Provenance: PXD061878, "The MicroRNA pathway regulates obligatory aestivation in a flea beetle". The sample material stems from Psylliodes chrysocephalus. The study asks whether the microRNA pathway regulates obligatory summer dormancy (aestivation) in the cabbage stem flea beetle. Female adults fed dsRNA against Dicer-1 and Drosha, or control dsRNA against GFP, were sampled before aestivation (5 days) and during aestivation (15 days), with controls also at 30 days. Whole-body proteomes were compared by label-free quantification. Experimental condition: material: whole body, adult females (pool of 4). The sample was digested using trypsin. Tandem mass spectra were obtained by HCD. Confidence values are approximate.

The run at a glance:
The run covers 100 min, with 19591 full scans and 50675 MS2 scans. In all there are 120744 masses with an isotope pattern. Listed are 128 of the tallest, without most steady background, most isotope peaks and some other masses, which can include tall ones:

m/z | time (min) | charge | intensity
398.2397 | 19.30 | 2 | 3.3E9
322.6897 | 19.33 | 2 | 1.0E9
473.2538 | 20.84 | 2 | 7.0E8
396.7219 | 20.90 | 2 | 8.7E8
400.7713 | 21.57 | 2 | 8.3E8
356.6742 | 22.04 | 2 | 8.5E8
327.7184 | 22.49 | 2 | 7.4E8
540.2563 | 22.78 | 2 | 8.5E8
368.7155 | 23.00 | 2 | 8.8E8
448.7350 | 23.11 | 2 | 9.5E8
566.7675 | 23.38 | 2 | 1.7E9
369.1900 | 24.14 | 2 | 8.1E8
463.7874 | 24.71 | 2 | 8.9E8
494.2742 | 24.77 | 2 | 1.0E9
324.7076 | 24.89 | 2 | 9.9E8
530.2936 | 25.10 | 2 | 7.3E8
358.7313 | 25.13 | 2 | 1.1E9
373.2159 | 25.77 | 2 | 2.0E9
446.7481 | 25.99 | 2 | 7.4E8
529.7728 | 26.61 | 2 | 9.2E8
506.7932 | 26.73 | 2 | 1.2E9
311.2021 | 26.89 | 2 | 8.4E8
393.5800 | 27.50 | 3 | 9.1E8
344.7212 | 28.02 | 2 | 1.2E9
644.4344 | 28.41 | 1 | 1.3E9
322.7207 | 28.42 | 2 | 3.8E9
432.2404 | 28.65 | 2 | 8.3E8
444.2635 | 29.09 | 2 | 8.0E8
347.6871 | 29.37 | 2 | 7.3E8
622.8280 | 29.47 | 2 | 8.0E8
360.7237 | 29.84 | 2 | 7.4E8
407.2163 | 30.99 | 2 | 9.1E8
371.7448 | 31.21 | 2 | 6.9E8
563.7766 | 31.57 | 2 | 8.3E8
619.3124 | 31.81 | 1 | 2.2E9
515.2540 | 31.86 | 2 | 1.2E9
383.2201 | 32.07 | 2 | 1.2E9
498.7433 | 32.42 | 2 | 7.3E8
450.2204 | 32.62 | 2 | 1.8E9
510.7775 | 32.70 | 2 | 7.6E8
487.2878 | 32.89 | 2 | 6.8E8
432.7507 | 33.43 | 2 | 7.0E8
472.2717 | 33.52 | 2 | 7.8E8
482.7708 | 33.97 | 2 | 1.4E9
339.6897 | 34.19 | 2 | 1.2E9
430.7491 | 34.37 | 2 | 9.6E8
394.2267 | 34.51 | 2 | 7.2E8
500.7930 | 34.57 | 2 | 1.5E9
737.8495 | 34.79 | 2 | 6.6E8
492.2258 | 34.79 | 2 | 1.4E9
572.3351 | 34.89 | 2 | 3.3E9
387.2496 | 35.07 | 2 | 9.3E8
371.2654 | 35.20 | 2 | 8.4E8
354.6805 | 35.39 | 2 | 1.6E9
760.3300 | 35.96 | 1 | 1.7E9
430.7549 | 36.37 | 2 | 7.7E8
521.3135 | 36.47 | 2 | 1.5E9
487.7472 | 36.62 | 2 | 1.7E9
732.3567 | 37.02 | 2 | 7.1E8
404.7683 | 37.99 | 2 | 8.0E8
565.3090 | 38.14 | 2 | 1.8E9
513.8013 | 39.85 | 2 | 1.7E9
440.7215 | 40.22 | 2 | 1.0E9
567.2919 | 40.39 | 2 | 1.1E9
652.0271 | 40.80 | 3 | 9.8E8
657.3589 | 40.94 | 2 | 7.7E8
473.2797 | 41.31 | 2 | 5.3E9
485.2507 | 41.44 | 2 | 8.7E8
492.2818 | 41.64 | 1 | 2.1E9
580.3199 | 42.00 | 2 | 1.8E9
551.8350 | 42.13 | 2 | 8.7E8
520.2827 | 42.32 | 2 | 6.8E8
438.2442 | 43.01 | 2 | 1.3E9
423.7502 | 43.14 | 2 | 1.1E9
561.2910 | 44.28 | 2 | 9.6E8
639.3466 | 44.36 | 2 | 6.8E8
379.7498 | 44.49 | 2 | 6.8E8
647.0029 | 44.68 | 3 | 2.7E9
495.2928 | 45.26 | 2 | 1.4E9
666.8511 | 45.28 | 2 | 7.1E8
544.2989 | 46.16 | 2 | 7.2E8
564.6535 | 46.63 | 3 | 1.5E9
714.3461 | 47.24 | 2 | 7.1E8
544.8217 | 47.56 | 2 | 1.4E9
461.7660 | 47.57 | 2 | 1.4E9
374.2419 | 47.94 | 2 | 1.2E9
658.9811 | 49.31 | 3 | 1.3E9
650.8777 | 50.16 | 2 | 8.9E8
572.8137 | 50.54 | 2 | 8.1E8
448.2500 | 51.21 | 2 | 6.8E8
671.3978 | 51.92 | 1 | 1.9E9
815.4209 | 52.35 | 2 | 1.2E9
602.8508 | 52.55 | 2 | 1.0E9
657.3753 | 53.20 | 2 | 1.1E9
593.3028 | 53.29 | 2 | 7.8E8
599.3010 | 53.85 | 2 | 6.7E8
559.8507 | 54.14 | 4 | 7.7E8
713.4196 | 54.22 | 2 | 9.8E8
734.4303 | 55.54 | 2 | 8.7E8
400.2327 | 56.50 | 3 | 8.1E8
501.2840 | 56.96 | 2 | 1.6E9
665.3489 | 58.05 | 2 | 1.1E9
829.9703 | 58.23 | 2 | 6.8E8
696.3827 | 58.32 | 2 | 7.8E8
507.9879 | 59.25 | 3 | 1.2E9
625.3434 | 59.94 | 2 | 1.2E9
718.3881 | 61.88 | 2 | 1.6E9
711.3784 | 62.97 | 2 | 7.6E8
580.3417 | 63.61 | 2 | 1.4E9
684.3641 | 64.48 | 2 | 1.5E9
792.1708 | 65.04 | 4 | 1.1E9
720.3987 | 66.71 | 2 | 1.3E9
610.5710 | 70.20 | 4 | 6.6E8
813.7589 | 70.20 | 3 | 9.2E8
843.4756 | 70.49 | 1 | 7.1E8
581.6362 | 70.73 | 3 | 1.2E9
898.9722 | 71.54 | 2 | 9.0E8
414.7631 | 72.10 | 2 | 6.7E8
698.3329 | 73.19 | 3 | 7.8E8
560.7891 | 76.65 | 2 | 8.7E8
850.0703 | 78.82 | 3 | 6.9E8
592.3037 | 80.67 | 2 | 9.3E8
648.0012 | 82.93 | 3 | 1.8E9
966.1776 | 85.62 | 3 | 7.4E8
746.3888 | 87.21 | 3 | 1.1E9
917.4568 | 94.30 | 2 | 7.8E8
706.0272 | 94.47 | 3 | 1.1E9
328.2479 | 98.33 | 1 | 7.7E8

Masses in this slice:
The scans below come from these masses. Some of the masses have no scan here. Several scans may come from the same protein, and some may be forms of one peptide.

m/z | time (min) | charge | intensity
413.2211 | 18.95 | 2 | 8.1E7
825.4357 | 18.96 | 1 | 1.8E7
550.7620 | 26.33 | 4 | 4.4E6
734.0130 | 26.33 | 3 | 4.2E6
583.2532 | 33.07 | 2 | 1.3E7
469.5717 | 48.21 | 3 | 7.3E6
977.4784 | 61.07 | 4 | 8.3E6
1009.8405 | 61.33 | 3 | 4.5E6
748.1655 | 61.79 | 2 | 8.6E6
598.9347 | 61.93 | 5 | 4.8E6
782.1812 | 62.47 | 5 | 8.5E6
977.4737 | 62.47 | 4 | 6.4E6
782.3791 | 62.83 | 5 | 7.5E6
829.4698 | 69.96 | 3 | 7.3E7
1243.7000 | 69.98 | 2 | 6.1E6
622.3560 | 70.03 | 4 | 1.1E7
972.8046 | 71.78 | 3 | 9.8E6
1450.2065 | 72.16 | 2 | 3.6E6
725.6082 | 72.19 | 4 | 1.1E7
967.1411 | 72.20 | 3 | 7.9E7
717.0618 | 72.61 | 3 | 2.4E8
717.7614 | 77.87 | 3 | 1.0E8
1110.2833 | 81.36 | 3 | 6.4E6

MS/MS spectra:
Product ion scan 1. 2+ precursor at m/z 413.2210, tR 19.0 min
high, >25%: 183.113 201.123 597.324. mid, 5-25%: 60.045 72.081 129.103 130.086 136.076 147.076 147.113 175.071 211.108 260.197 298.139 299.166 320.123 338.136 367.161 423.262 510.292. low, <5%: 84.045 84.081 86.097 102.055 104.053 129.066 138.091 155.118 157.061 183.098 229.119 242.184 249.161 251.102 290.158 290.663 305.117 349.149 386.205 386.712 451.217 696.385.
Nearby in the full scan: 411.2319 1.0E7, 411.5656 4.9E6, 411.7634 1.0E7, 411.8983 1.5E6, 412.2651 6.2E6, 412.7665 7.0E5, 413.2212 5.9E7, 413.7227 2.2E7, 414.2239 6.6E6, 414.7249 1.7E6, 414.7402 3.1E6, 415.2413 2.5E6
Proposed peptide: EVSSYIK
Match probability: 0.99
From: Elongation factor 1-alpha (PSYICH_LOCUS4170, A0A9P0CKU5)
Peak identities:
* 60.045 = S immonium
* 72.081 = V immonium
* 84.045 = E-18 immonium
* 84.081 = K-17 immonium
* 86.097 = L/I immonium
* 102.055 = a1
* 129.103 = y1-18
* 130.086 = y1-17
* 136.076 = Y immonium
* 147.076 = internal-SS-28
* 147.113 = y1
* 157.061 = internal-SS-18
* 175.071 = internal-SS
* 201.123 = a2
* 211.108 = b2-18
* 229.119 = b2
* 251.102 = internal-SY
* 260.197 = y2
* 290.158 = y5-18^2
* 298.139 = b3-18
* 299.166 = y5^2
* 320.123 = internal-SSY-18
* 338.136 = internal-SSY
* 423.262 = y3
* 451.217 = internal-SSYI
* 510.292 = y4
* 597.324 = y5

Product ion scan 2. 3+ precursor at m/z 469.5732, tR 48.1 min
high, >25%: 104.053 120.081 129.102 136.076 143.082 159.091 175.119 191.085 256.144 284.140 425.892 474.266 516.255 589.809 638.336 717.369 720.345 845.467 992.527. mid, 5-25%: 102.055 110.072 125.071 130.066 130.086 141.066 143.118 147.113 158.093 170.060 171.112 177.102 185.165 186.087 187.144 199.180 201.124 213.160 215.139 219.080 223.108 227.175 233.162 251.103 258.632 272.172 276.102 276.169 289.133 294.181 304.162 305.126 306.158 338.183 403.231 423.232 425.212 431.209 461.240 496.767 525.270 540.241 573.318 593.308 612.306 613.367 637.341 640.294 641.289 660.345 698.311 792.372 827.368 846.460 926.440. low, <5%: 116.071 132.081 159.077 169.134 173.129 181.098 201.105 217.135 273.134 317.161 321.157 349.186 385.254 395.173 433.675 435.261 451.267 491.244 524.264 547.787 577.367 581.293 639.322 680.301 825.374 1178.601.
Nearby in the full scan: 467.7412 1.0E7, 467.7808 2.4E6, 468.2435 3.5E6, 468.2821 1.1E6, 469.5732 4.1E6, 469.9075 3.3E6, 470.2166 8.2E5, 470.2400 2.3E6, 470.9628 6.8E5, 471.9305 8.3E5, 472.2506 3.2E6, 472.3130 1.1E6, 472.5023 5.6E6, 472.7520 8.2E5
Proposed peptide: MPWFKGWAVER
Match probability: 0.99
From: Elongation factor 1-alpha (PSYICH_LOCUS4170, A0A9P0CKU5)
Peak identities:
* 102.055 = E immonium
* 104.053 = M immonium
* 120.081 = F immonium
* 158.093 = y1-17
* 159.091 = W immonium
* 175.119 = y1
* 201.105 = a2
* 304.162 = y2
* 403.231 = y3
* 423.232 = y7^2
* 425.892 = y10^3
* 431.209 = internal-PWF
* 474.266 = y4
* 496.767 = y8^2
* 581.293 = y9-17^2
* 589.809 = y9^2
* 638.336 = y10^2
* 660.345 = y5
* 717.369 = y6
* 845.467 = y7
* 992.527 = y8
* 1178.601 = y9

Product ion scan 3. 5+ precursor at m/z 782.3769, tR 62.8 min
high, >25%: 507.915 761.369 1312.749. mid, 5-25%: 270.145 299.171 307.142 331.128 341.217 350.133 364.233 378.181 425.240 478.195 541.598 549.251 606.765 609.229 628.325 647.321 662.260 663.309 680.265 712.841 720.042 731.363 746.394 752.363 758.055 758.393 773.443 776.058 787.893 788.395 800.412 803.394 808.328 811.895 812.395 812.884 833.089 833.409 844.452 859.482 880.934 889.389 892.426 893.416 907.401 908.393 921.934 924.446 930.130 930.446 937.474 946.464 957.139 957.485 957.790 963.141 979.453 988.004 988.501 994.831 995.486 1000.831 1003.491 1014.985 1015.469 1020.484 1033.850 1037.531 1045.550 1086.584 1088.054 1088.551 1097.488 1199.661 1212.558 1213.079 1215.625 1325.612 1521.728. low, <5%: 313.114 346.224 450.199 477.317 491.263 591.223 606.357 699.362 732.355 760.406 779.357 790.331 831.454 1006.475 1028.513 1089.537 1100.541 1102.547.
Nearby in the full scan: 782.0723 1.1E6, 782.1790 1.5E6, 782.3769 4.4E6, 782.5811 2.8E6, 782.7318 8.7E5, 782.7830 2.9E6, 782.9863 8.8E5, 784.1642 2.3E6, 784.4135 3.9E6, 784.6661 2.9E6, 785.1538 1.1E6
Proposed peptide: GASDFMAQVIVLNHPGQIAN(deam)GYTPVLDC(cam)HTAHIAC(cam)K at M+1
Match probability: 0.90
From: a variant or close relative of Elongation factor 1-alpha (PSYICH_LOCUS4170, A0A9P0CKU5)
Peak identities:
* 299.171 = internal-AQV
* 307.142 = y2
* 313.114 = b4-18
* 331.128 = b4
* 341.217 = internal-QVI
* 350.133 = internal-SDF
* 378.181 = y3
* 425.240 = internal-PVLD
* 450.199 = a5
* 478.195 = b5
* 491.263 = y4
* 507.915 = y13^3
* 541.598 = y14^3
* 549.251 = y9^2
* 591.223 = b6-18
* 606.765 = y10^2
* 609.229 = b6
* 628.325 = y5
* 662.260 = b7-18
* 663.309 = y11^2
* 680.265 = b7
* 699.362 = y6
* 712.841 = y12^2
* 752.363 = y13-18^2
* 761.369 = y13^2
* 790.331 = b8-18
* 800.412 = y7
* 803.394 = y14-17^2
* 808.328 = b8
* 811.895 = y14^2
* 812.395 = y14^2+i
* 889.389 = b9-18
* 892.426 = y24^3
* 893.416 = y15^2
* 907.401 = b9
* 921.934 = y16^2
* 930.130 = y25^3
* 937.474 = y8
* 963.141 = y26^3
* 979.453 = y17^2
* 1000.831 = y27^3
* 1014.985 = y18^2
* 1020.484 = b10
* 1033.850 = y28^3
* 1097.488 = y9
* 1212.558 = y22^2
* 1215.625 = b12-17
* 1325.612 = y11
* 1521.728 = y13

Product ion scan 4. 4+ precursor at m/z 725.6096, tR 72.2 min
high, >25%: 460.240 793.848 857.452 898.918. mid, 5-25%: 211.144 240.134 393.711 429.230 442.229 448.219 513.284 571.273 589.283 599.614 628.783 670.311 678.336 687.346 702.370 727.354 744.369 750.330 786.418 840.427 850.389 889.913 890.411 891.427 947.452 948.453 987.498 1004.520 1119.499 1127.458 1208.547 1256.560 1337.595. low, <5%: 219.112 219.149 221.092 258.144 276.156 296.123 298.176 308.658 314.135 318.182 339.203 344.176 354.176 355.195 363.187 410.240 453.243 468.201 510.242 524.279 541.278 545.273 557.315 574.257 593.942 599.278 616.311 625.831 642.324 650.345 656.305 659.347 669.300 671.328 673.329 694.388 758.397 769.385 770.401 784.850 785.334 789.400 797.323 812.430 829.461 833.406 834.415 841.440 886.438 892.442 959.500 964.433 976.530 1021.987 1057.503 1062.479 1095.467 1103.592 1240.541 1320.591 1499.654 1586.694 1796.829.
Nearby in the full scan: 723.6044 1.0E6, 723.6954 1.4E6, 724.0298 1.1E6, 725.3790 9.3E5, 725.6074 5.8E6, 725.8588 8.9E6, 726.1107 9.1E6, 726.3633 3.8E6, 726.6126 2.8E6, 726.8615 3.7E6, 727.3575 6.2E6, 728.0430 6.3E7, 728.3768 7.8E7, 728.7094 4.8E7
Proposed peptide: IGYNPAAVAFVPISGWHGDNMLEPSEK
Match probability: 0.99
From: Elongation factor 1-alpha (PSYICH_LOCUS4170, A0A9P0CKU5)
Peak identities:
* 211.144 = internal-PI
* 219.112 = internal-AF
* 221.092 = internal-GY
* 240.134 = internal-PAA
* 258.144 = y2-18
* 276.156 = y2
* 296.123 = internal-EPS-18
* 298.176 = internal-PIS
* 314.135 = internal-EPS
* 318.182 = internal-VAF
* 339.203 = internal-PAAV
* 354.176 = internal-NPAA
* 355.195 = internal-PISG
* 363.187 = y3
* 410.240 = internal-PAAVA
* 442.229 = y4-18
* 448.219 = b4
* 460.240 = y4
* 468.201 = internal-SGWH
* 541.278 = internal-PISGW
* 545.273 = b5
* 571.273 = y5-18
* 589.283 = y5
* 599.278 = b6-17
* 599.614 = y16^3
* 616.311 = b6
* 628.783 = y11^2
* 659.347 = a7
* 678.336 = internal-PISGWH
* 687.346 = b7
* 702.370 = y6
* 750.330 = y13^2
* 769.385 = b8-17
* 784.850 = y14-18^2
* 785.334 = y14-17^2
* 786.418 = b8
* 793.848 = y14^2
* 829.461 = a9
* 833.406 = y7
* 834.415 = y7+i
* 840.427 = b9-17
* 850.389 = y15^2
* 857.452 = b9
* 889.913 = y16-18^2
* 890.411 = y16-17^2
* 898.918 = y16^2
* 947.452 = y8
* 948.453 = y17^2
* 976.530 = a10
* 987.498 = b10-17
* 1004.520 = b10
* 1021.987 = y18^2
* 1057.503 = y19^2
* 1062.479 = y9
* 1103.592 = b11
* 1119.499 = y10
* 1256.560 = y11
* 1499.654 = y13
* 1586.694 = y14
* 1796.829 = y16

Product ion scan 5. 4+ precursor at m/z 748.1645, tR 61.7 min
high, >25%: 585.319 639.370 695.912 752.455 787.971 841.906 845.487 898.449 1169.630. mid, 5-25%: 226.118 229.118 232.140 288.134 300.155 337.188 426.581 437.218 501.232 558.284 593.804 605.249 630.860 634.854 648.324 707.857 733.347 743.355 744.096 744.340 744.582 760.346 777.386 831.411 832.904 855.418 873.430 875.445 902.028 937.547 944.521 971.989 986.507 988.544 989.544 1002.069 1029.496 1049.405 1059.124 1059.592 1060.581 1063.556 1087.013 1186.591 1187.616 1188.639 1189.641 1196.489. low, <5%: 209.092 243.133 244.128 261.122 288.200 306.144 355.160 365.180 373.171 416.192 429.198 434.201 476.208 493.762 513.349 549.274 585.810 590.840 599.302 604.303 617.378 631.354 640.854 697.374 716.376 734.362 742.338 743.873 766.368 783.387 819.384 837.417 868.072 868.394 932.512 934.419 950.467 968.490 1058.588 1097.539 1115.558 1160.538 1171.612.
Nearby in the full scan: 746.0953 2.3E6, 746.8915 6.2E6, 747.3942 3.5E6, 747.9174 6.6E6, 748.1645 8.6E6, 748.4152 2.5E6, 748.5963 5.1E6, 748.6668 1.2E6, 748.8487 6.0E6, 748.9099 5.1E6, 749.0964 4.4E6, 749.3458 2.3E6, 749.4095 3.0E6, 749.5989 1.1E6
Proposed peptide: EGKGEGTTLIEALDAILPPSRPTEKPLR at M+1
Match probability: 0.99
From: a variant or close relative of Elongation factor 1-alpha (PSYICH_LOCUS4170, A0A9P0CKU5)
Peak identities:
* 229.118 = internal-LD
* 243.133 = internal-IE
* 288.200 = y2
* 300.155 = internal-ALD
* 355.160 = b4-17
* 426.581 = y11^3
* 429.198 = internal-EALD
* 437.218 = b9^2
* 493.762 = b10^2
* 501.232 = b5
* 513.349 = y4
* 549.274 = b11-18^2
* 558.284 = b11^2
* 590.840 = y10^2
* 593.804 = b12^2
* 630.860 = y11-17^2
* 639.370 = y11^2
* 695.912 = y12^2
* 707.857 = b14^2
* 734.362 = b15-18^2
* 742.338 = b8-18
* 752.455 = y13^2
* 760.346 = b8
* 787.971 = y14^2
* 845.487 = y15^2
* 855.418 = b9-18
* 873.430 = b9
* 902.028 = y16^2
* 937.547 = y17^2
* 986.507 = b10
* 1002.069 = y18^2
* 1097.539 = b11-18
* 1115.558 = b11
* 1186.591 = b12

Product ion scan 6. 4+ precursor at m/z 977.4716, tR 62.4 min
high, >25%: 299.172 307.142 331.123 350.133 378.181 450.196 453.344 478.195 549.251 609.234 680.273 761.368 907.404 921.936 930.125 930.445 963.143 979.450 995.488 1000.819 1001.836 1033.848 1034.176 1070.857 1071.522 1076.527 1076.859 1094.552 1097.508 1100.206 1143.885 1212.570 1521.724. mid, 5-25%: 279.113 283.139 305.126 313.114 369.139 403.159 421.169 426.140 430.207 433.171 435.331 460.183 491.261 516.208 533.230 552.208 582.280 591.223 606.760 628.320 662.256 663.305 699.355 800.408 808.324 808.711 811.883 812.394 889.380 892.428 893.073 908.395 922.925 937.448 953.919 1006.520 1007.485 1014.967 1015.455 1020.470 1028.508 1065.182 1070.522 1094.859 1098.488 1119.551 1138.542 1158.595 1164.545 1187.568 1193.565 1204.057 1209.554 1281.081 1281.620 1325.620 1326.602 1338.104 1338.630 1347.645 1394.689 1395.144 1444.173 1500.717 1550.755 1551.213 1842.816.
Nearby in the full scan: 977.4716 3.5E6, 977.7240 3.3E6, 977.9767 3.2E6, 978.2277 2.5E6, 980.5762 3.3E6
Proposed peptide: GASDFMAQVIVLNHPGQIAN(deam)GYTPVLDC(cam)HTAHIAC(cam)K
Match probability: 0.98
From: a variant or close relative of Elongation factor 1-alpha (PSYICH_LOCUS4170, A0A9P0CKU5)
Peak identities:
* 279.113 = internal-FM
* 283.139 = internal-PGQ
* 299.172 = internal-AQV
* 307.142 = y2
* 313.114 = b4-18
* 331.123 = b4
* 350.133 = internal-SDF
* 378.181 = y3
* 421.169 = internal-ASDF
* 430.207 = internal-MAQV
* 450.196 = a5
* 460.183 = b5-18
* 478.195 = b5
* 491.261 = y4
* 549.251 = y9^2
* 591.223 = b6-18
* 606.760 = y10^2
* 609.234 = b6
* 628.320 = y5
* 662.256 = b7-18
* 663.305 = y11^2
* 680.273 = b7
* 699.355 = y6
* 761.368 = y13^2
* 800.408 = y7
* 808.324 = b8
* 808.711 = y22^3
* 811.883 = y14^2
* 889.380 = b9-18
* 892.428 = y24^3
* 907.404 = b9
* 921.936 = y16^2
* 930.125 = y25^3
* 963.143 = y26^3
* 979.450 = y17^2
* 1000.819 = y27^3
* 1014.967 = y18^2
* 1020.470 = b10
* 1033.848 = y28^3
* 1034.176 = y28^3+i
* 1071.522 = y19^2
* 1076.527 = y29^3
* 1076.859 = y29^3+i
* 1097.508 = y9
* 1100.206 = y30^3
* 1119.551 = b11
* 1143.885 = y31^3
* 1193.565 = b23^2
* 1204.057 = y22-17^2
* 1212.570 = y22^2
* 1281.081 = y23^2
* 1325.620 = y11
* 1338.104 = y24^2
* 1394.689 = y25^2
* 1500.717 = y27^2
* 1521.724 = y13

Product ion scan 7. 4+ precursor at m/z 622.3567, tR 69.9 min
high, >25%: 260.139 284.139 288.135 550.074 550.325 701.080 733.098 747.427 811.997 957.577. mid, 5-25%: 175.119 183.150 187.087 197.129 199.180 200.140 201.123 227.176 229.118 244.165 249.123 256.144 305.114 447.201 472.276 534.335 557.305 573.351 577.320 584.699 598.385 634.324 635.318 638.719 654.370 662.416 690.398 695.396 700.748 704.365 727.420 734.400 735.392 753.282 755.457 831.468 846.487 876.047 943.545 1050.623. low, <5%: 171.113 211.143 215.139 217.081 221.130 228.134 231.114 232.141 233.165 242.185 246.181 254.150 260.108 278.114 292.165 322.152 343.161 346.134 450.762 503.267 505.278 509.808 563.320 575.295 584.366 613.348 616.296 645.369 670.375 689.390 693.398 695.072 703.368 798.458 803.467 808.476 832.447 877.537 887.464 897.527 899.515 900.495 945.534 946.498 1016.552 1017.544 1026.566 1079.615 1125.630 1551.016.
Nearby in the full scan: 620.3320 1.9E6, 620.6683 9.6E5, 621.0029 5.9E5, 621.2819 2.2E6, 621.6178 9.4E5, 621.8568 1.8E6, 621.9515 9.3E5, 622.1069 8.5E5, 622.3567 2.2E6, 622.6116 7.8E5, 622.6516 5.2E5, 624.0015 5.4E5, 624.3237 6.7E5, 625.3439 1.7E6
Proposed peptide: VETGILKPGMVVTFAPVGLTTEVK
Match probability: 0.90
From: a variant or close relative of Elongation factor 1-alpha (PSYICH_LOCUS4170, A0A9P0CKU5)
Peak identities:
* 201.123 = a2
* 229.118 = b2
* 246.181 = y2
* 472.276 = y9^2
* 505.278 = b10-17^2
* 563.320 = b11^2
* 577.320 = y5
* 613.348 = b6
* 654.370 = b13-18^2
* 690.398 = y6
* 700.748 = y20^3
* 701.080 = y20^3+i
* 747.427 = y7
* 846.487 = y8
* 943.545 = y9
* 1026.566 = b10
* 1050.623 = y20^2
* 1125.630 = b11

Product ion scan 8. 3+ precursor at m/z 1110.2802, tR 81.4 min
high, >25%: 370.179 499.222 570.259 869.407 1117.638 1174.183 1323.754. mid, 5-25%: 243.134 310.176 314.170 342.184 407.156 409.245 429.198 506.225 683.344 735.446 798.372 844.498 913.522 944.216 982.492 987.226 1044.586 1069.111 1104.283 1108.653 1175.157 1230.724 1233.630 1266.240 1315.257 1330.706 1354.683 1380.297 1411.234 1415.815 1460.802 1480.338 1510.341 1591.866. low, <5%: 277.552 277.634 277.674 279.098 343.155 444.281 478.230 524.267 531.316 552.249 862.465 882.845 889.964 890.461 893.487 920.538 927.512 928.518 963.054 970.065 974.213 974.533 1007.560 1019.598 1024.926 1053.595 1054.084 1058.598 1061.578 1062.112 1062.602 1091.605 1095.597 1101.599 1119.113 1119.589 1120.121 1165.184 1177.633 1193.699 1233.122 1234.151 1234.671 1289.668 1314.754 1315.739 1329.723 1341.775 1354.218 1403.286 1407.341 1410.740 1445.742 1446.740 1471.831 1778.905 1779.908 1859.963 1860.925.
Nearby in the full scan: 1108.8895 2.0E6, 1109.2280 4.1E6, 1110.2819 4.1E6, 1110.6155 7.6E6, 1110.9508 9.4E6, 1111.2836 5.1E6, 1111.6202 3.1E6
Proposed peptide: C(pyrocam)LIEALDAILPPSRPTEKPLRLPLQDVYK
Match probability: 0.70
Alternatives: something unlisted (0.30)
From: Elongation factor 1-alpha (PSYICH_LOCUS4170, A0A9P0CKU5), if the peptide is right
Peak identities:
* 243.134 = internal-IE
* 310.176 = y2
* 314.170 = internal-IEA
* 342.184 = a3
* 370.179 = b3
* 409.245 = y3
* 429.198 = internal-EALD
* 499.222 = b4
* 506.225 = internal-QDVY
* 524.267 = y4
* 552.249 = b5-18
* 570.259 = b5
* 683.344 = b6
* 735.446 = y12^2
* 798.372 = b7
* 862.465 = y7
* 869.407 = b8
* 982.492 = b9
* 987.226 = y26^3
* 1024.926 = y27^3
* 1069.111 = y18^2
* 1104.283 = p-18^3
* 1117.638 = y19^2
* 1165.184 = y20-18^2
* 1174.183 = y20^2
* 1230.724 = y21^2
* 1266.240 = y22^2
* 1314.754 = y23-18^2
* 1315.257 = y23-18^2+i
* 1323.754 = y23^2
* 1380.297 = y24^2
* 1403.286 = b25^2
* 1415.815 = y25^2
* 1460.802 = b26^2
* 1471.831 = y26-17^2
* 1480.338 = y26^2
* 1510.341 = b27^2
* 1591.866 = b28^2
* 1859.963 = b17

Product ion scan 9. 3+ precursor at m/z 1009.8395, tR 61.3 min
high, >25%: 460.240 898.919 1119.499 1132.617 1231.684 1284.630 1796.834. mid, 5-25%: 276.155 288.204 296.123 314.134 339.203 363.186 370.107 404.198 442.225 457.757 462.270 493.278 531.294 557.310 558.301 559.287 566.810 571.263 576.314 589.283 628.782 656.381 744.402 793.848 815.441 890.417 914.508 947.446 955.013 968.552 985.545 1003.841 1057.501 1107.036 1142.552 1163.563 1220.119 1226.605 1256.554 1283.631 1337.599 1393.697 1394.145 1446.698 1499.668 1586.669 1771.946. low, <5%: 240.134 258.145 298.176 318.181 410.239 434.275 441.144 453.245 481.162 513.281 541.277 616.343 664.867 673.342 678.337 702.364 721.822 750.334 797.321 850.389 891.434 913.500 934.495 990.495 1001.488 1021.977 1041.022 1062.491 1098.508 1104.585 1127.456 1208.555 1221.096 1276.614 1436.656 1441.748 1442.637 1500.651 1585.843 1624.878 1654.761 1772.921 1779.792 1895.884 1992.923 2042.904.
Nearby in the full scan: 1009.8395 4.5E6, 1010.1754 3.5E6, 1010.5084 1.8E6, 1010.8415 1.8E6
Relative to scan 4, this peptide measures about 128.09 Da heavier. Shared peaks include that scan's y13^2, y14, y14^2, y15^2, y16, y16^2, y18^2 and y19^2. Moved by the same mass: scan 4's b4 to 576.314 (b5 here), b6 to 744.402 (b7 here), b7 to 815.441 (b8 here), b8 to 914.508 (b9 here), b9 to 985.545 (b10 here).
Proposed peptide: KIGYNPAAVAFVPISGWHGDNMLEPSEK
Match probability: 0.99
From: Elongation factor 1-alpha (PSYICH_LOCUS4170, A0A9P0CKU5)
Peak identities:
* 240.134 = internal-PAA
* 258.145 = y2-18
* 276.155 = y2
* 296.123 = internal-EPS-18
* 298.176 = internal-PIS
* 314.134 = internal-EPS
* 318.181 = internal-VAF
* 339.203 = internal-PAAV
* 363.186 = y3
* 410.239 = internal-PAAVA
* 434.275 = a4
* 442.225 = y4-18
* 457.757 = b9^2
* 460.240 = y4
* 462.270 = b4
* 493.278 = b10^2
* 541.277 = internal-PISGW
* 557.310 = internal-PAAVAF
* 558.301 = b5-18
* 559.287 = b5-17
* 566.810 = b11^2
* 571.263 = y5-18
* 576.314 = b5
* 589.283 = y5
* 616.343 = b12^2
* 628.782 = y11^2
* 664.867 = b13^2
* 678.337 = internal-PISGWH
* 702.364 = y6
* 721.822 = y12^2
* 744.402 = b7
* 750.334 = y13^2
* 793.848 = y14^2
* 815.441 = b8
* 850.389 = y15^2
* 898.919 = y16^2
* 914.508 = b9
* 947.446 = y8
* 955.013 = b18^2
* 985.545 = b10
* 1003.841 = p-18^3
* 1021.977 = y18^2
* 1041.022 = b20^2
* 1057.501 = y19^2
* 1062.491 = y9
* 1098.508 = y20-17^2
* 1107.036 = y20^2
* 1119.499 = y10
* 1132.617 = b11
* 1142.552 = y21^2
* 1163.563 = b22^2
* 1220.119 = b23^2
* 1226.605 = y23^2
* 1231.684 = b12
* 1256.554 = y11
* 1283.631 = y24^2
* 1284.630 = b24^2
* 1442.637 = y12
* 1499.668 = y13
* 1586.669 = y14
* 1771.946 = b17
* 1779.792 = y16-17
* 1796.834 = y16
* 1895.884 = y17

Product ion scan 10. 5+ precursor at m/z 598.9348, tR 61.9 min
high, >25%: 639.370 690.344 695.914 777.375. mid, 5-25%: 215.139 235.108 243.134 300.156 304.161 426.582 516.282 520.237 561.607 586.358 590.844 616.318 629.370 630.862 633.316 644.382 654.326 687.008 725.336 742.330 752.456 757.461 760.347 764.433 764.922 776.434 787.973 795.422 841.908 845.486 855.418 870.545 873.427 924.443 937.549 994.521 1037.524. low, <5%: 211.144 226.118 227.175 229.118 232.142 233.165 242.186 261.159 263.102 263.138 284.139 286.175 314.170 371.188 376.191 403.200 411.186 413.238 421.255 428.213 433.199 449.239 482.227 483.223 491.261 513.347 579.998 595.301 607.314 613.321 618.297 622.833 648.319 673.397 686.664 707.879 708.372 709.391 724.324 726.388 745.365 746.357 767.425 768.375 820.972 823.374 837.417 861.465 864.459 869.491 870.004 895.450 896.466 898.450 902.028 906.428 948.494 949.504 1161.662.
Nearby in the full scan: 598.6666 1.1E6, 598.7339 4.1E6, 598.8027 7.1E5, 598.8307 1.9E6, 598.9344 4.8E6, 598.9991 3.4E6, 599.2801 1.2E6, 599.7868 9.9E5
Proposed peptide: EGKGEGTTLIEALDAILPPSRPTEKPLR at M+2
Match probability: 0.90
From: a variant or close relative of Elongation factor 1-alpha (PSYICH_LOCUS4170, A0A9P0CKU5)
Peak identities:
* 300.156 = internal-ALD
* 314.170 = internal-IEA
* 413.238 = internal-LDAI
* 426.582 = y11^3
* 428.213 = b9-18^2
* 483.223 = b5-18
* 513.347 = y4
* 590.844 = y10^2
* 630.862 = y11-17^2
* 639.370 = y11^2
* 695.914 = y12^2
* 752.456 = y13^2
* 760.347 = b8
* 787.973 = y14^2
* 845.486 = y15^2
* 855.418 = b9-18
* 873.427 = b9
* 896.466 = b18-17^2
* 902.028 = y16^2
* 937.549 = y17^2

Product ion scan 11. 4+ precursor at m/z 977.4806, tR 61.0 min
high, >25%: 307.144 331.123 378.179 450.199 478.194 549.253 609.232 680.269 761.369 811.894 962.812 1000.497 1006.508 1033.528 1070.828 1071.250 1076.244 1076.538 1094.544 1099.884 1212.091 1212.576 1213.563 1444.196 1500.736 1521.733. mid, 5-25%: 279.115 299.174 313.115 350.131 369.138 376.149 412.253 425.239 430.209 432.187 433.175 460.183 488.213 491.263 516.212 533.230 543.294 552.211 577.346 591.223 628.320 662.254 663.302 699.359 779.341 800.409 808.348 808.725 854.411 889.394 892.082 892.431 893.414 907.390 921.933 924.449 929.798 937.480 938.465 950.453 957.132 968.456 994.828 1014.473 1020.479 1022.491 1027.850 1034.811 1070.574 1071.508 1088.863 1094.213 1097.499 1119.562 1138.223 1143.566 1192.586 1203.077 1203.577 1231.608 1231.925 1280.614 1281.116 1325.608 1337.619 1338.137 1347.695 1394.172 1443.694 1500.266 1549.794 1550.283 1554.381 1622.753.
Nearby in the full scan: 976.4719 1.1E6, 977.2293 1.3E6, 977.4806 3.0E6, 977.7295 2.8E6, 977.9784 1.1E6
Proposed peptide: GASDFMAQVIVLNHPGQIANGYTPVLDC(cam)HTAHIAC(cam)K at M+1
Match probability: 0.90
From: a variant or close relative of Elongation factor 1-alpha (PSYICH_LOCUS4170, A0A9P0CKU5)
Peak identities:
* 279.115 = internal-FM
* 307.144 = y2
* 313.115 = b4-18
* 331.123 = b4
* 350.131 = internal-SDF
* 378.179 = y3
* 412.253 = internal-AQVI
* 425.239 = internal-PVLD
* 430.209 = internal-MAQV
* 450.199 = a5
* 460.183 = b5-18
* 478.194 = b5
* 488.213 = internal-VLDC(cam)
* 491.263 = y4
* 549.253 = y9^2
* 591.223 = b6-18
* 609.232 = b6
* 628.320 = y5
* 662.254 = b7-18
* 663.302 = y11^2
* 680.269 = b7
* 699.359 = y6
* 761.369 = y13^2
* 800.409 = y7
* 811.894 = y14^2
* 889.394 = b9-18
* 892.082 = y24^3
* 893.414 = y15^2
* 907.390 = b9
* 921.933 = y16^2
* 929.798 = y25^3
* 937.480 = y8
* 962.812 = y26^3
* 1000.497 = y27^3
* 1014.473 = y18^2
* 1020.479 = b10
* 1033.528 = y28^3
* 1097.499 = y9
* 1099.884 = y30^3
* 1119.562 = b11
* 1143.566 = y31^3
* 1192.586 = y32^3
* 1203.077 = y22-18^2
* 1203.577 = y22-17^2
* 1212.091 = y22^2
* 1280.614 = y23^2
* 1281.116 = y23^2+i
* 1325.608 = y11
* 1337.619 = y24^2
* 1347.695 = b26^2
* 1394.172 = y25^2
* 1443.694 = y26^2
* 1444.196 = y26^2+i
* 1500.266 = y27^2
* 1521.733 = y13
* 1549.794 = y28^2
* 1550.283 = y28^2+i
* 1622.753 = y14

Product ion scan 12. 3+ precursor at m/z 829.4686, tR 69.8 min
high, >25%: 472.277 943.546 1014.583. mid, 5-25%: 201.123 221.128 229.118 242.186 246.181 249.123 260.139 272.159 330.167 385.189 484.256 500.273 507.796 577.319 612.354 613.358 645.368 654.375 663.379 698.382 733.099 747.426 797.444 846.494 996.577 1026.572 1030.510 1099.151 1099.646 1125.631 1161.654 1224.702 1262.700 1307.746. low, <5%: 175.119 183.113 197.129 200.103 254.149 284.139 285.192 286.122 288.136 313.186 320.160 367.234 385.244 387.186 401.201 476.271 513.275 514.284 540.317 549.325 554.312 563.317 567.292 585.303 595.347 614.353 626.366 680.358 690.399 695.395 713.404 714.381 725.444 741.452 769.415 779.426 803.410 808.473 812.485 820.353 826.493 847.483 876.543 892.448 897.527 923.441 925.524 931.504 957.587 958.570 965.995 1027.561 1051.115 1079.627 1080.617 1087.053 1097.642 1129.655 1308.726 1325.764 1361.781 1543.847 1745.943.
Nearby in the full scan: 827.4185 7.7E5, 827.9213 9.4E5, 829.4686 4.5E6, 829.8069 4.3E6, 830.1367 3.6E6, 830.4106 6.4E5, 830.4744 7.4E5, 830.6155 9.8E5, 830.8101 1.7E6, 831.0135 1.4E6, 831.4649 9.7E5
The same neutral mass as scan 7, in a different charge state and at about the same time. Shared peaks include that scan's b11^2, y2, y5, y6, y7, y8, y9 and y9^2.
Proposed peptide: VETGILKPGMVVTFAPVGLTTEVK
Match probability: 0.99
From: a variant or close relative of Elongation factor 1-alpha (PSYICH_LOCUS4170, A0A9P0CKU5)
Peak identities:
* 197.129 = internal-PV
* 201.123 = a2
* 221.128 = internal-TF-28
* 229.118 = b2
* 242.186 = internal-LK
* 246.181 = y2
* 249.123 = internal-TF
* 254.149 = internal-PVG
* 272.159 = internal-TGI
* 286.122 = internal-PGM
* 288.136 = internal-GMV
* 320.160 = internal-TFA
* 330.167 = b3
* 367.234 = internal-PVGL
* 385.189 = internal-PGMV
* 385.244 = internal-TGIL
* 387.186 = b4
* 401.201 = internal-ETGI
* 472.277 = y9^2
* 476.271 = y4
* 484.256 = internal-PGMVV
* 500.273 = b5
* 507.796 = y10^2
* 554.312 = b11-18^2
* 563.317 = b11^2
* 577.319 = y5
* 585.303 = internal-PGMVVT
* 595.347 = b6-18
* 613.358 = b6
* 654.375 = b13-18^2
* 663.379 = b13^2
* 690.399 = y6
* 741.452 = b7
* 747.426 = y7
* 846.494 = y8
* 943.546 = y9
* 996.577 = y10-18
* 1014.583 = y10
* 1026.572 = b10
* 1097.642 = a11
* 1125.631 = b11
* 1129.655 = y22^2
* 1161.654 = y11
* 1224.702 = b12
* 1262.700 = y12
* 1307.746 = b13-18
* 1308.726 = b13-17
* 1325.764 = b13
* 1361.781 = y13
* 1543.847 = b15
* 1745.943 = y17

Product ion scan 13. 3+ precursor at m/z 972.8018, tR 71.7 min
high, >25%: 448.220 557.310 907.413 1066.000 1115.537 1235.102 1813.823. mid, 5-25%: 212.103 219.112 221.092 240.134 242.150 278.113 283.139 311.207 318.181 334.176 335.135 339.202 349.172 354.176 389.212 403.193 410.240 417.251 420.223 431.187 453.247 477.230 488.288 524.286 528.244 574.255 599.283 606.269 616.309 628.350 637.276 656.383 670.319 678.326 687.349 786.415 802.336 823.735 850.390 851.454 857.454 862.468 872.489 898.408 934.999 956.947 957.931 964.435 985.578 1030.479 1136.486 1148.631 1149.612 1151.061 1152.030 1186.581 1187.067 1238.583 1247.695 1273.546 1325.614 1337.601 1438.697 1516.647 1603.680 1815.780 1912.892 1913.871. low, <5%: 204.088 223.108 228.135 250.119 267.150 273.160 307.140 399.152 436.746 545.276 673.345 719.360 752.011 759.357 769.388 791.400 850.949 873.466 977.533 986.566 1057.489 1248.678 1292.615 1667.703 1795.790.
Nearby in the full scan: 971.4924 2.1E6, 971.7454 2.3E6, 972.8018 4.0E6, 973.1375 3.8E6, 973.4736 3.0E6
Proposed peptide: IGYNPAAVAFVPISGWHGDNMLEQSDK
Match probability: 0.99
From: a variant or close relative of Elongation factor 1-alpha (PSYICH_LOCUS4170, A0A9P0CKU5)
Peak identities:
* 212.103 = internal-NP
* 219.112 = internal-AF
* 221.092 = internal-GY
* 240.134 = internal-PAA
* 242.150 = internal-AAV
* 250.119 = internal-YN-28
* 278.113 = internal-YN
* 283.139 = internal-NPA
* 318.181 = internal-VAF
* 334.176 = b3
* 335.135 = internal-GYN
* 339.202 = internal-PAAV
* 349.172 = y3
* 354.176 = internal-NPAA
* 410.240 = internal-PAAVA
* 417.251 = internal-VAFV
* 420.223 = a4
* 431.187 = b4-17
* 448.220 = b4
* 477.230 = y4
* 528.244 = b5-17
* 545.276 = b5
* 557.310 = internal-PAAVAF
* 599.283 = b6-17
* 606.269 = y5
* 616.309 = b6
* 637.276 = y11^2
* 670.319 = b7-17
* 687.349 = b7
* 719.360 = y6
* 769.388 = b8-17
* 786.415 = b8
* 802.336 = y14^2
* 850.390 = y7
* 857.454 = b9
* 898.408 = y16-18^2
* 907.413 = y16^2
* 956.947 = y17^2
* 964.435 = y8
* 1030.479 = y18^2
* 1057.489 = y19-17^2
* 1066.000 = y19^2
* 1115.537 = y20^2
* 1136.486 = y10
* 1151.061 = y21^2
* 1186.581 = y22^2
* 1235.102 = y23^2
* 1273.546 = y11
* 1516.647 = y13
* 1603.680 = y14
* 1795.790 = y16-18
* 1813.823 = y16
* 1912.892 = y17

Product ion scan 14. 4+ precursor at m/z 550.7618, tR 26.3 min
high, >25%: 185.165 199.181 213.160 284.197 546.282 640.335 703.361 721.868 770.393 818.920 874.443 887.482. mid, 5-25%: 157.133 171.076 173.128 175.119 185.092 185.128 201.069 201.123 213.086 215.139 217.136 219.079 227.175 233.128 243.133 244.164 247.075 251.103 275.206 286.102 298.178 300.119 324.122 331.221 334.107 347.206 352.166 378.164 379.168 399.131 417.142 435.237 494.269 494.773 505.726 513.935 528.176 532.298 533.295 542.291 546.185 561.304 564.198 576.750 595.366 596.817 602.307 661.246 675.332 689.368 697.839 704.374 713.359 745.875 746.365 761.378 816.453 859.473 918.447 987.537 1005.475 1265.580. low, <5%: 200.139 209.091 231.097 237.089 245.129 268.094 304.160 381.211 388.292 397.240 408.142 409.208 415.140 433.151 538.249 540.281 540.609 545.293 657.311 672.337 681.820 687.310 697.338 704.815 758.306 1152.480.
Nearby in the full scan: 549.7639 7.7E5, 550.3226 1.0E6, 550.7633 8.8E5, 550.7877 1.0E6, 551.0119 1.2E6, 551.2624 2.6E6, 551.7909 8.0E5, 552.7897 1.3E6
Proposed peptide: MDSTEPPYSENRFEEIKK
Match probability: 0.99
From: Elongation factor 1-alpha (PSYICH_LOCUS4170, A0A9P0CKU5)
Peak identities:
* 219.079 = a2
* 247.075 = b2
* 275.206 = y2
* 334.107 = b3
* 388.292 = y3
* 417.142 = b4-18
* 513.935 = y12^3
* 532.298 = y8^2
* 546.185 = b5-18
* 546.282 = y13^3
* 564.198 = b5
* 596.817 = y9^2
* 640.335 = y10^2
* 661.246 = b6
* 713.359 = y11-17^2
* 721.868 = y11^2
* 758.306 = b7
* 770.393 = y12^2
* 818.920 = y13^2
* 874.443 = y14-18^2

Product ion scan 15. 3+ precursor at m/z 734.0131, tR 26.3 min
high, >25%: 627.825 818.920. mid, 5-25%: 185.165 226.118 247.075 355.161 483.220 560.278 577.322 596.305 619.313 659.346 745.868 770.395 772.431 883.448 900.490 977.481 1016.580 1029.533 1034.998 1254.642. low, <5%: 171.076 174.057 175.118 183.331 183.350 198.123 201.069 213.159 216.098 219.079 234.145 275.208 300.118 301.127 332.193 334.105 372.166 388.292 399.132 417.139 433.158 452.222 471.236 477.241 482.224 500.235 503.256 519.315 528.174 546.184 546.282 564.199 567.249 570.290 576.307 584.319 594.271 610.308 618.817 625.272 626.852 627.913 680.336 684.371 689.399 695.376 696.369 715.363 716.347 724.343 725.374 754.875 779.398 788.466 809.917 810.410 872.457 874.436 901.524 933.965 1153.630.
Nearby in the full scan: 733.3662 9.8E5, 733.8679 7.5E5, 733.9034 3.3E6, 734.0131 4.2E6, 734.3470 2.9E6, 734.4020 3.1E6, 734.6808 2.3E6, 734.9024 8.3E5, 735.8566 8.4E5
Same neutral mass as scan 14, in a different charge state and at about the same time. The peaks in common include that scan's b2, b3, b5, y2, y3, y12^2 and y13^2.
Proposed peptide: MDSTEPPYSENRFEEIKK
Match probability: 0.90
From: Elongation factor 1-alpha (PSYICH_LOCUS4170, A0A9P0CKU5)
Peak identities:
* 219.079 = a2
* 247.075 = b2
* 275.208 = y2
* 334.105 = b3
* 388.292 = y3
* 417.139 = b4-18
* 433.158 = internal-DSTE
* 546.184 = b5-18
* 564.199 = b5
* 770.395 = y12^2
* 809.917 = y13-18^2
* 810.410 = y13-17^2
* 818.920 = y13^2
* 874.436 = y14-18^2
* 883.448 = y14^2
* 933.965 = y15^2
* 977.481 = y16^2
* 1034.998 = y17^2
Likely interfering peptide: SQVHDIVLVGGSTR [z=2] - y1 175.118, b2 216.098, b4 452.222, y5 477.241, b5 567.249, y6 576.307, b6 680.336, y7 689.399, y8 788.466, y10 1016.580, y11 1153.630

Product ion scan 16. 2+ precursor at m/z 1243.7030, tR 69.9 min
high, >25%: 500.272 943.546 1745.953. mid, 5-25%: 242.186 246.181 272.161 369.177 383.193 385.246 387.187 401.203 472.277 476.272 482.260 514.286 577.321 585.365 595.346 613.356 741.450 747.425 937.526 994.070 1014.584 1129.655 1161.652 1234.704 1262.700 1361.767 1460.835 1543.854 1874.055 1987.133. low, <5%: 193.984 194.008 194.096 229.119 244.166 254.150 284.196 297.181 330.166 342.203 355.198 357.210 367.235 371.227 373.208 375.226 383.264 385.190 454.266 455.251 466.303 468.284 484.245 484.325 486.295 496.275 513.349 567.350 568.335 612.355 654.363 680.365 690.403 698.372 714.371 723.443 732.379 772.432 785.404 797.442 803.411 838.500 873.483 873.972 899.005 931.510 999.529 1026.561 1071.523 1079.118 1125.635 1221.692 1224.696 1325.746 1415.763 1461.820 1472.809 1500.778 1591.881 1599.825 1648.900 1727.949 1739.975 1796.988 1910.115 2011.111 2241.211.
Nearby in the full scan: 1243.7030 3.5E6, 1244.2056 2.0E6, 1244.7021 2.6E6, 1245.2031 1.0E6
The same neutral mass as scan 7, at another charge and at about the same time. Recurring here: scan 7's b6, b10, b11, y2, y5, y6, y7 and y9.
Proposed peptide: VETGILKPGMVVTFAPVGLTTEVK
Match probability: 0.99
From: a variant or close relative of Elongation factor 1-alpha (PSYICH_LOCUS4170, A0A9P0CKU5)
Peak identities:
* 229.119 = b2
* 242.186 = internal-LK
* 246.181 = y2
* 254.150 = internal-PVG
* 272.161 = internal-TGI
* 284.196 = internal-GIL
* 330.166 = b3
* 357.210 = y3-18
* 367.235 = internal-PVGL
* 369.177 = b4-18
* 371.227 = internal-VGLT
* 373.208 = internal-GLTT
* 375.226 = y3
* 385.190 = internal-PGMV
* 385.246 = internal-TGIL
* 387.187 = b4
* 401.203 = internal-ETGI
* 468.284 = internal-PVGLT
* 472.277 = a5
* 476.272 = y4
* 482.260 = b5-18
* 500.272 = b5
* 577.321 = y5
* 585.365 = a6
* 595.346 = b6-18
* 613.356 = b6
* 690.403 = y6
* 723.443 = b7-18
* 741.450 = b7
* 747.425 = y7
* 772.432 = b15^2
* 838.500 = b8
* 873.483 = y17^2
* 899.005 = b18^2
* 937.526 = y18^2
* 943.546 = y9
* 994.070 = y19^2
* 1014.584 = y10
* 1026.561 = b10
* 1079.118 = y21^2
* 1125.635 = b11
* 1129.655 = y22^2
* 1161.652 = y11
* 1224.696 = b12
* 1234.704 = p-18^2
* 1262.700 = y12
* 1325.746 = b13
* 1361.767 = y13
* 1460.835 = y14
* 1472.809 = b14
* 1543.854 = b15
* 1591.881 = y15
* 1648.900 = y16
* 1727.949 = y17-18
* 1739.975 = b17
* 1745.953 = y17
* 1796.988 = b18
* 1874.055 = y18
* 1987.133 = y19
* 2241.211 = b22

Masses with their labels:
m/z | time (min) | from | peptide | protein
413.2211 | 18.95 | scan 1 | EVSSYIK | Elongation factor 1-alpha (A0A9P0CKU5)
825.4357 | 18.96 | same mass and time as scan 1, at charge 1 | EVSSYIK | Elongation factor 1-alpha (A0A9P0CKU5)
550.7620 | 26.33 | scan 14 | MDSTEPPYSENRFEEIKK | Elongation factor 1-alpha (A0A9P0CKU5)
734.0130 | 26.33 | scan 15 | MDSTEPPYSENRFEEIKK | Elongation factor 1-alpha (A0A9P0CKU5)
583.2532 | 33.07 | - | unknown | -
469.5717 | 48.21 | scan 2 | MPWFKGWAVER | Elongation factor 1-alpha (A0A9P0CKU5)
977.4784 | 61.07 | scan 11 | GASDFMAQVIVLNHPGQIANGYTPVLDC(cam)HTAHIAC(cam)K at M+1 | a variant or close relative of Elongation factor 1-alpha (A0A9P0CKU5)
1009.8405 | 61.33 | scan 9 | KIGYNPAAVAFVPISGWHGDNMLEPSEK | Elongation factor 1-alpha (A0A9P0CKU5)
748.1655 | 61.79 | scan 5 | EGKGEGTTLIEALDAILPPSRPTEKPLR at M+1 | a variant or close relative of Elongation factor 1-alpha (A0A9P0CKU5)
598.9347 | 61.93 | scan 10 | EGKGEGTTLIEALDAILPPSRPTEKPLR at M+2 | a variant or close relative of Elongation factor 1-alpha (A0A9P0CKU5)
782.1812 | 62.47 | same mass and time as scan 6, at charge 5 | GASDFMAQVIVLNHPGQIAN(deam)GYTPVLDC(cam)HTAHIAC(cam)K | a variant or close relative of Elongation factor 1-alpha (A0A9P0CKU5)
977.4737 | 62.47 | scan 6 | GASDFMAQVIVLNHPGQIAN(deam)GYTPVLDC(cam)HTAHIAC(cam)K | a variant or close relative of Elongation factor 1-alpha (A0A9P0CKU5)
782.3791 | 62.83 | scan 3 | GASDFMAQVIVLNHPGQIAN(deam)GYTPVLDC(cam)HTAHIAC(cam)K at M+1 | a variant or close relative of Elongation factor 1-alpha (A0A9P0CKU5)
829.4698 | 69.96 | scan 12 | VETGILKPGMVVTFAPVGLTTEVK | a variant or close relative of Elongation factor 1-alpha (A0A9P0CKU5)
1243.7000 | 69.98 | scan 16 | VETGILKPGMVVTFAPVGLTTEVK | a variant or close relative of Elongation factor 1-alpha (A0A9P0CKU5)
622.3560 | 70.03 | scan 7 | VETGILKPGMVVTFAPVGLTTEVK | a variant or close relative of Elongation factor 1-alpha (A0A9P0CKU5)
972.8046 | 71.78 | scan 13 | IGYNPAAVAFVPISGWHGDNMLEQSDK | a variant or close relative of Elongation factor 1-alpha (A0A9P0CKU5)
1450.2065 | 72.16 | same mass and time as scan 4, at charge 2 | IGYNPAAVAFVPISGWHGDNMLEPSEK | Elongation factor 1-alpha (A0A9P0CKU5)
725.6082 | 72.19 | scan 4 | IGYNPAAVAFVPISGWHGDNMLEPSEK | Elongation factor 1-alpha (A0A9P0CKU5)
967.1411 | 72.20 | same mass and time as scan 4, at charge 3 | IGYNPAAVAFVPISGWHGDNMLEPSEK | Elongation factor 1-alpha (A0A9P0CKU5)
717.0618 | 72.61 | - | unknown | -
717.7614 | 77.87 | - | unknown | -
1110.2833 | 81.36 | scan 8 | C(pyrocam)LIEALDAILPPSRPTEKPLRLPLQDVYK (uncertain) | Elongation factor 1-alpha (A0A9P0CKU5), if the peptide is right

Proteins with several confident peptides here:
- Scans 1, 2, 3, 4, 5, 6, 7, 9, 10, 11, 12, 13, 14, 15 and 16: 9 peptides of Elongation factor 1-alpha (PSYICH_LOCUS4170, A0A9P0CKU5) or of its close relatives. Scan 8 may belong here too.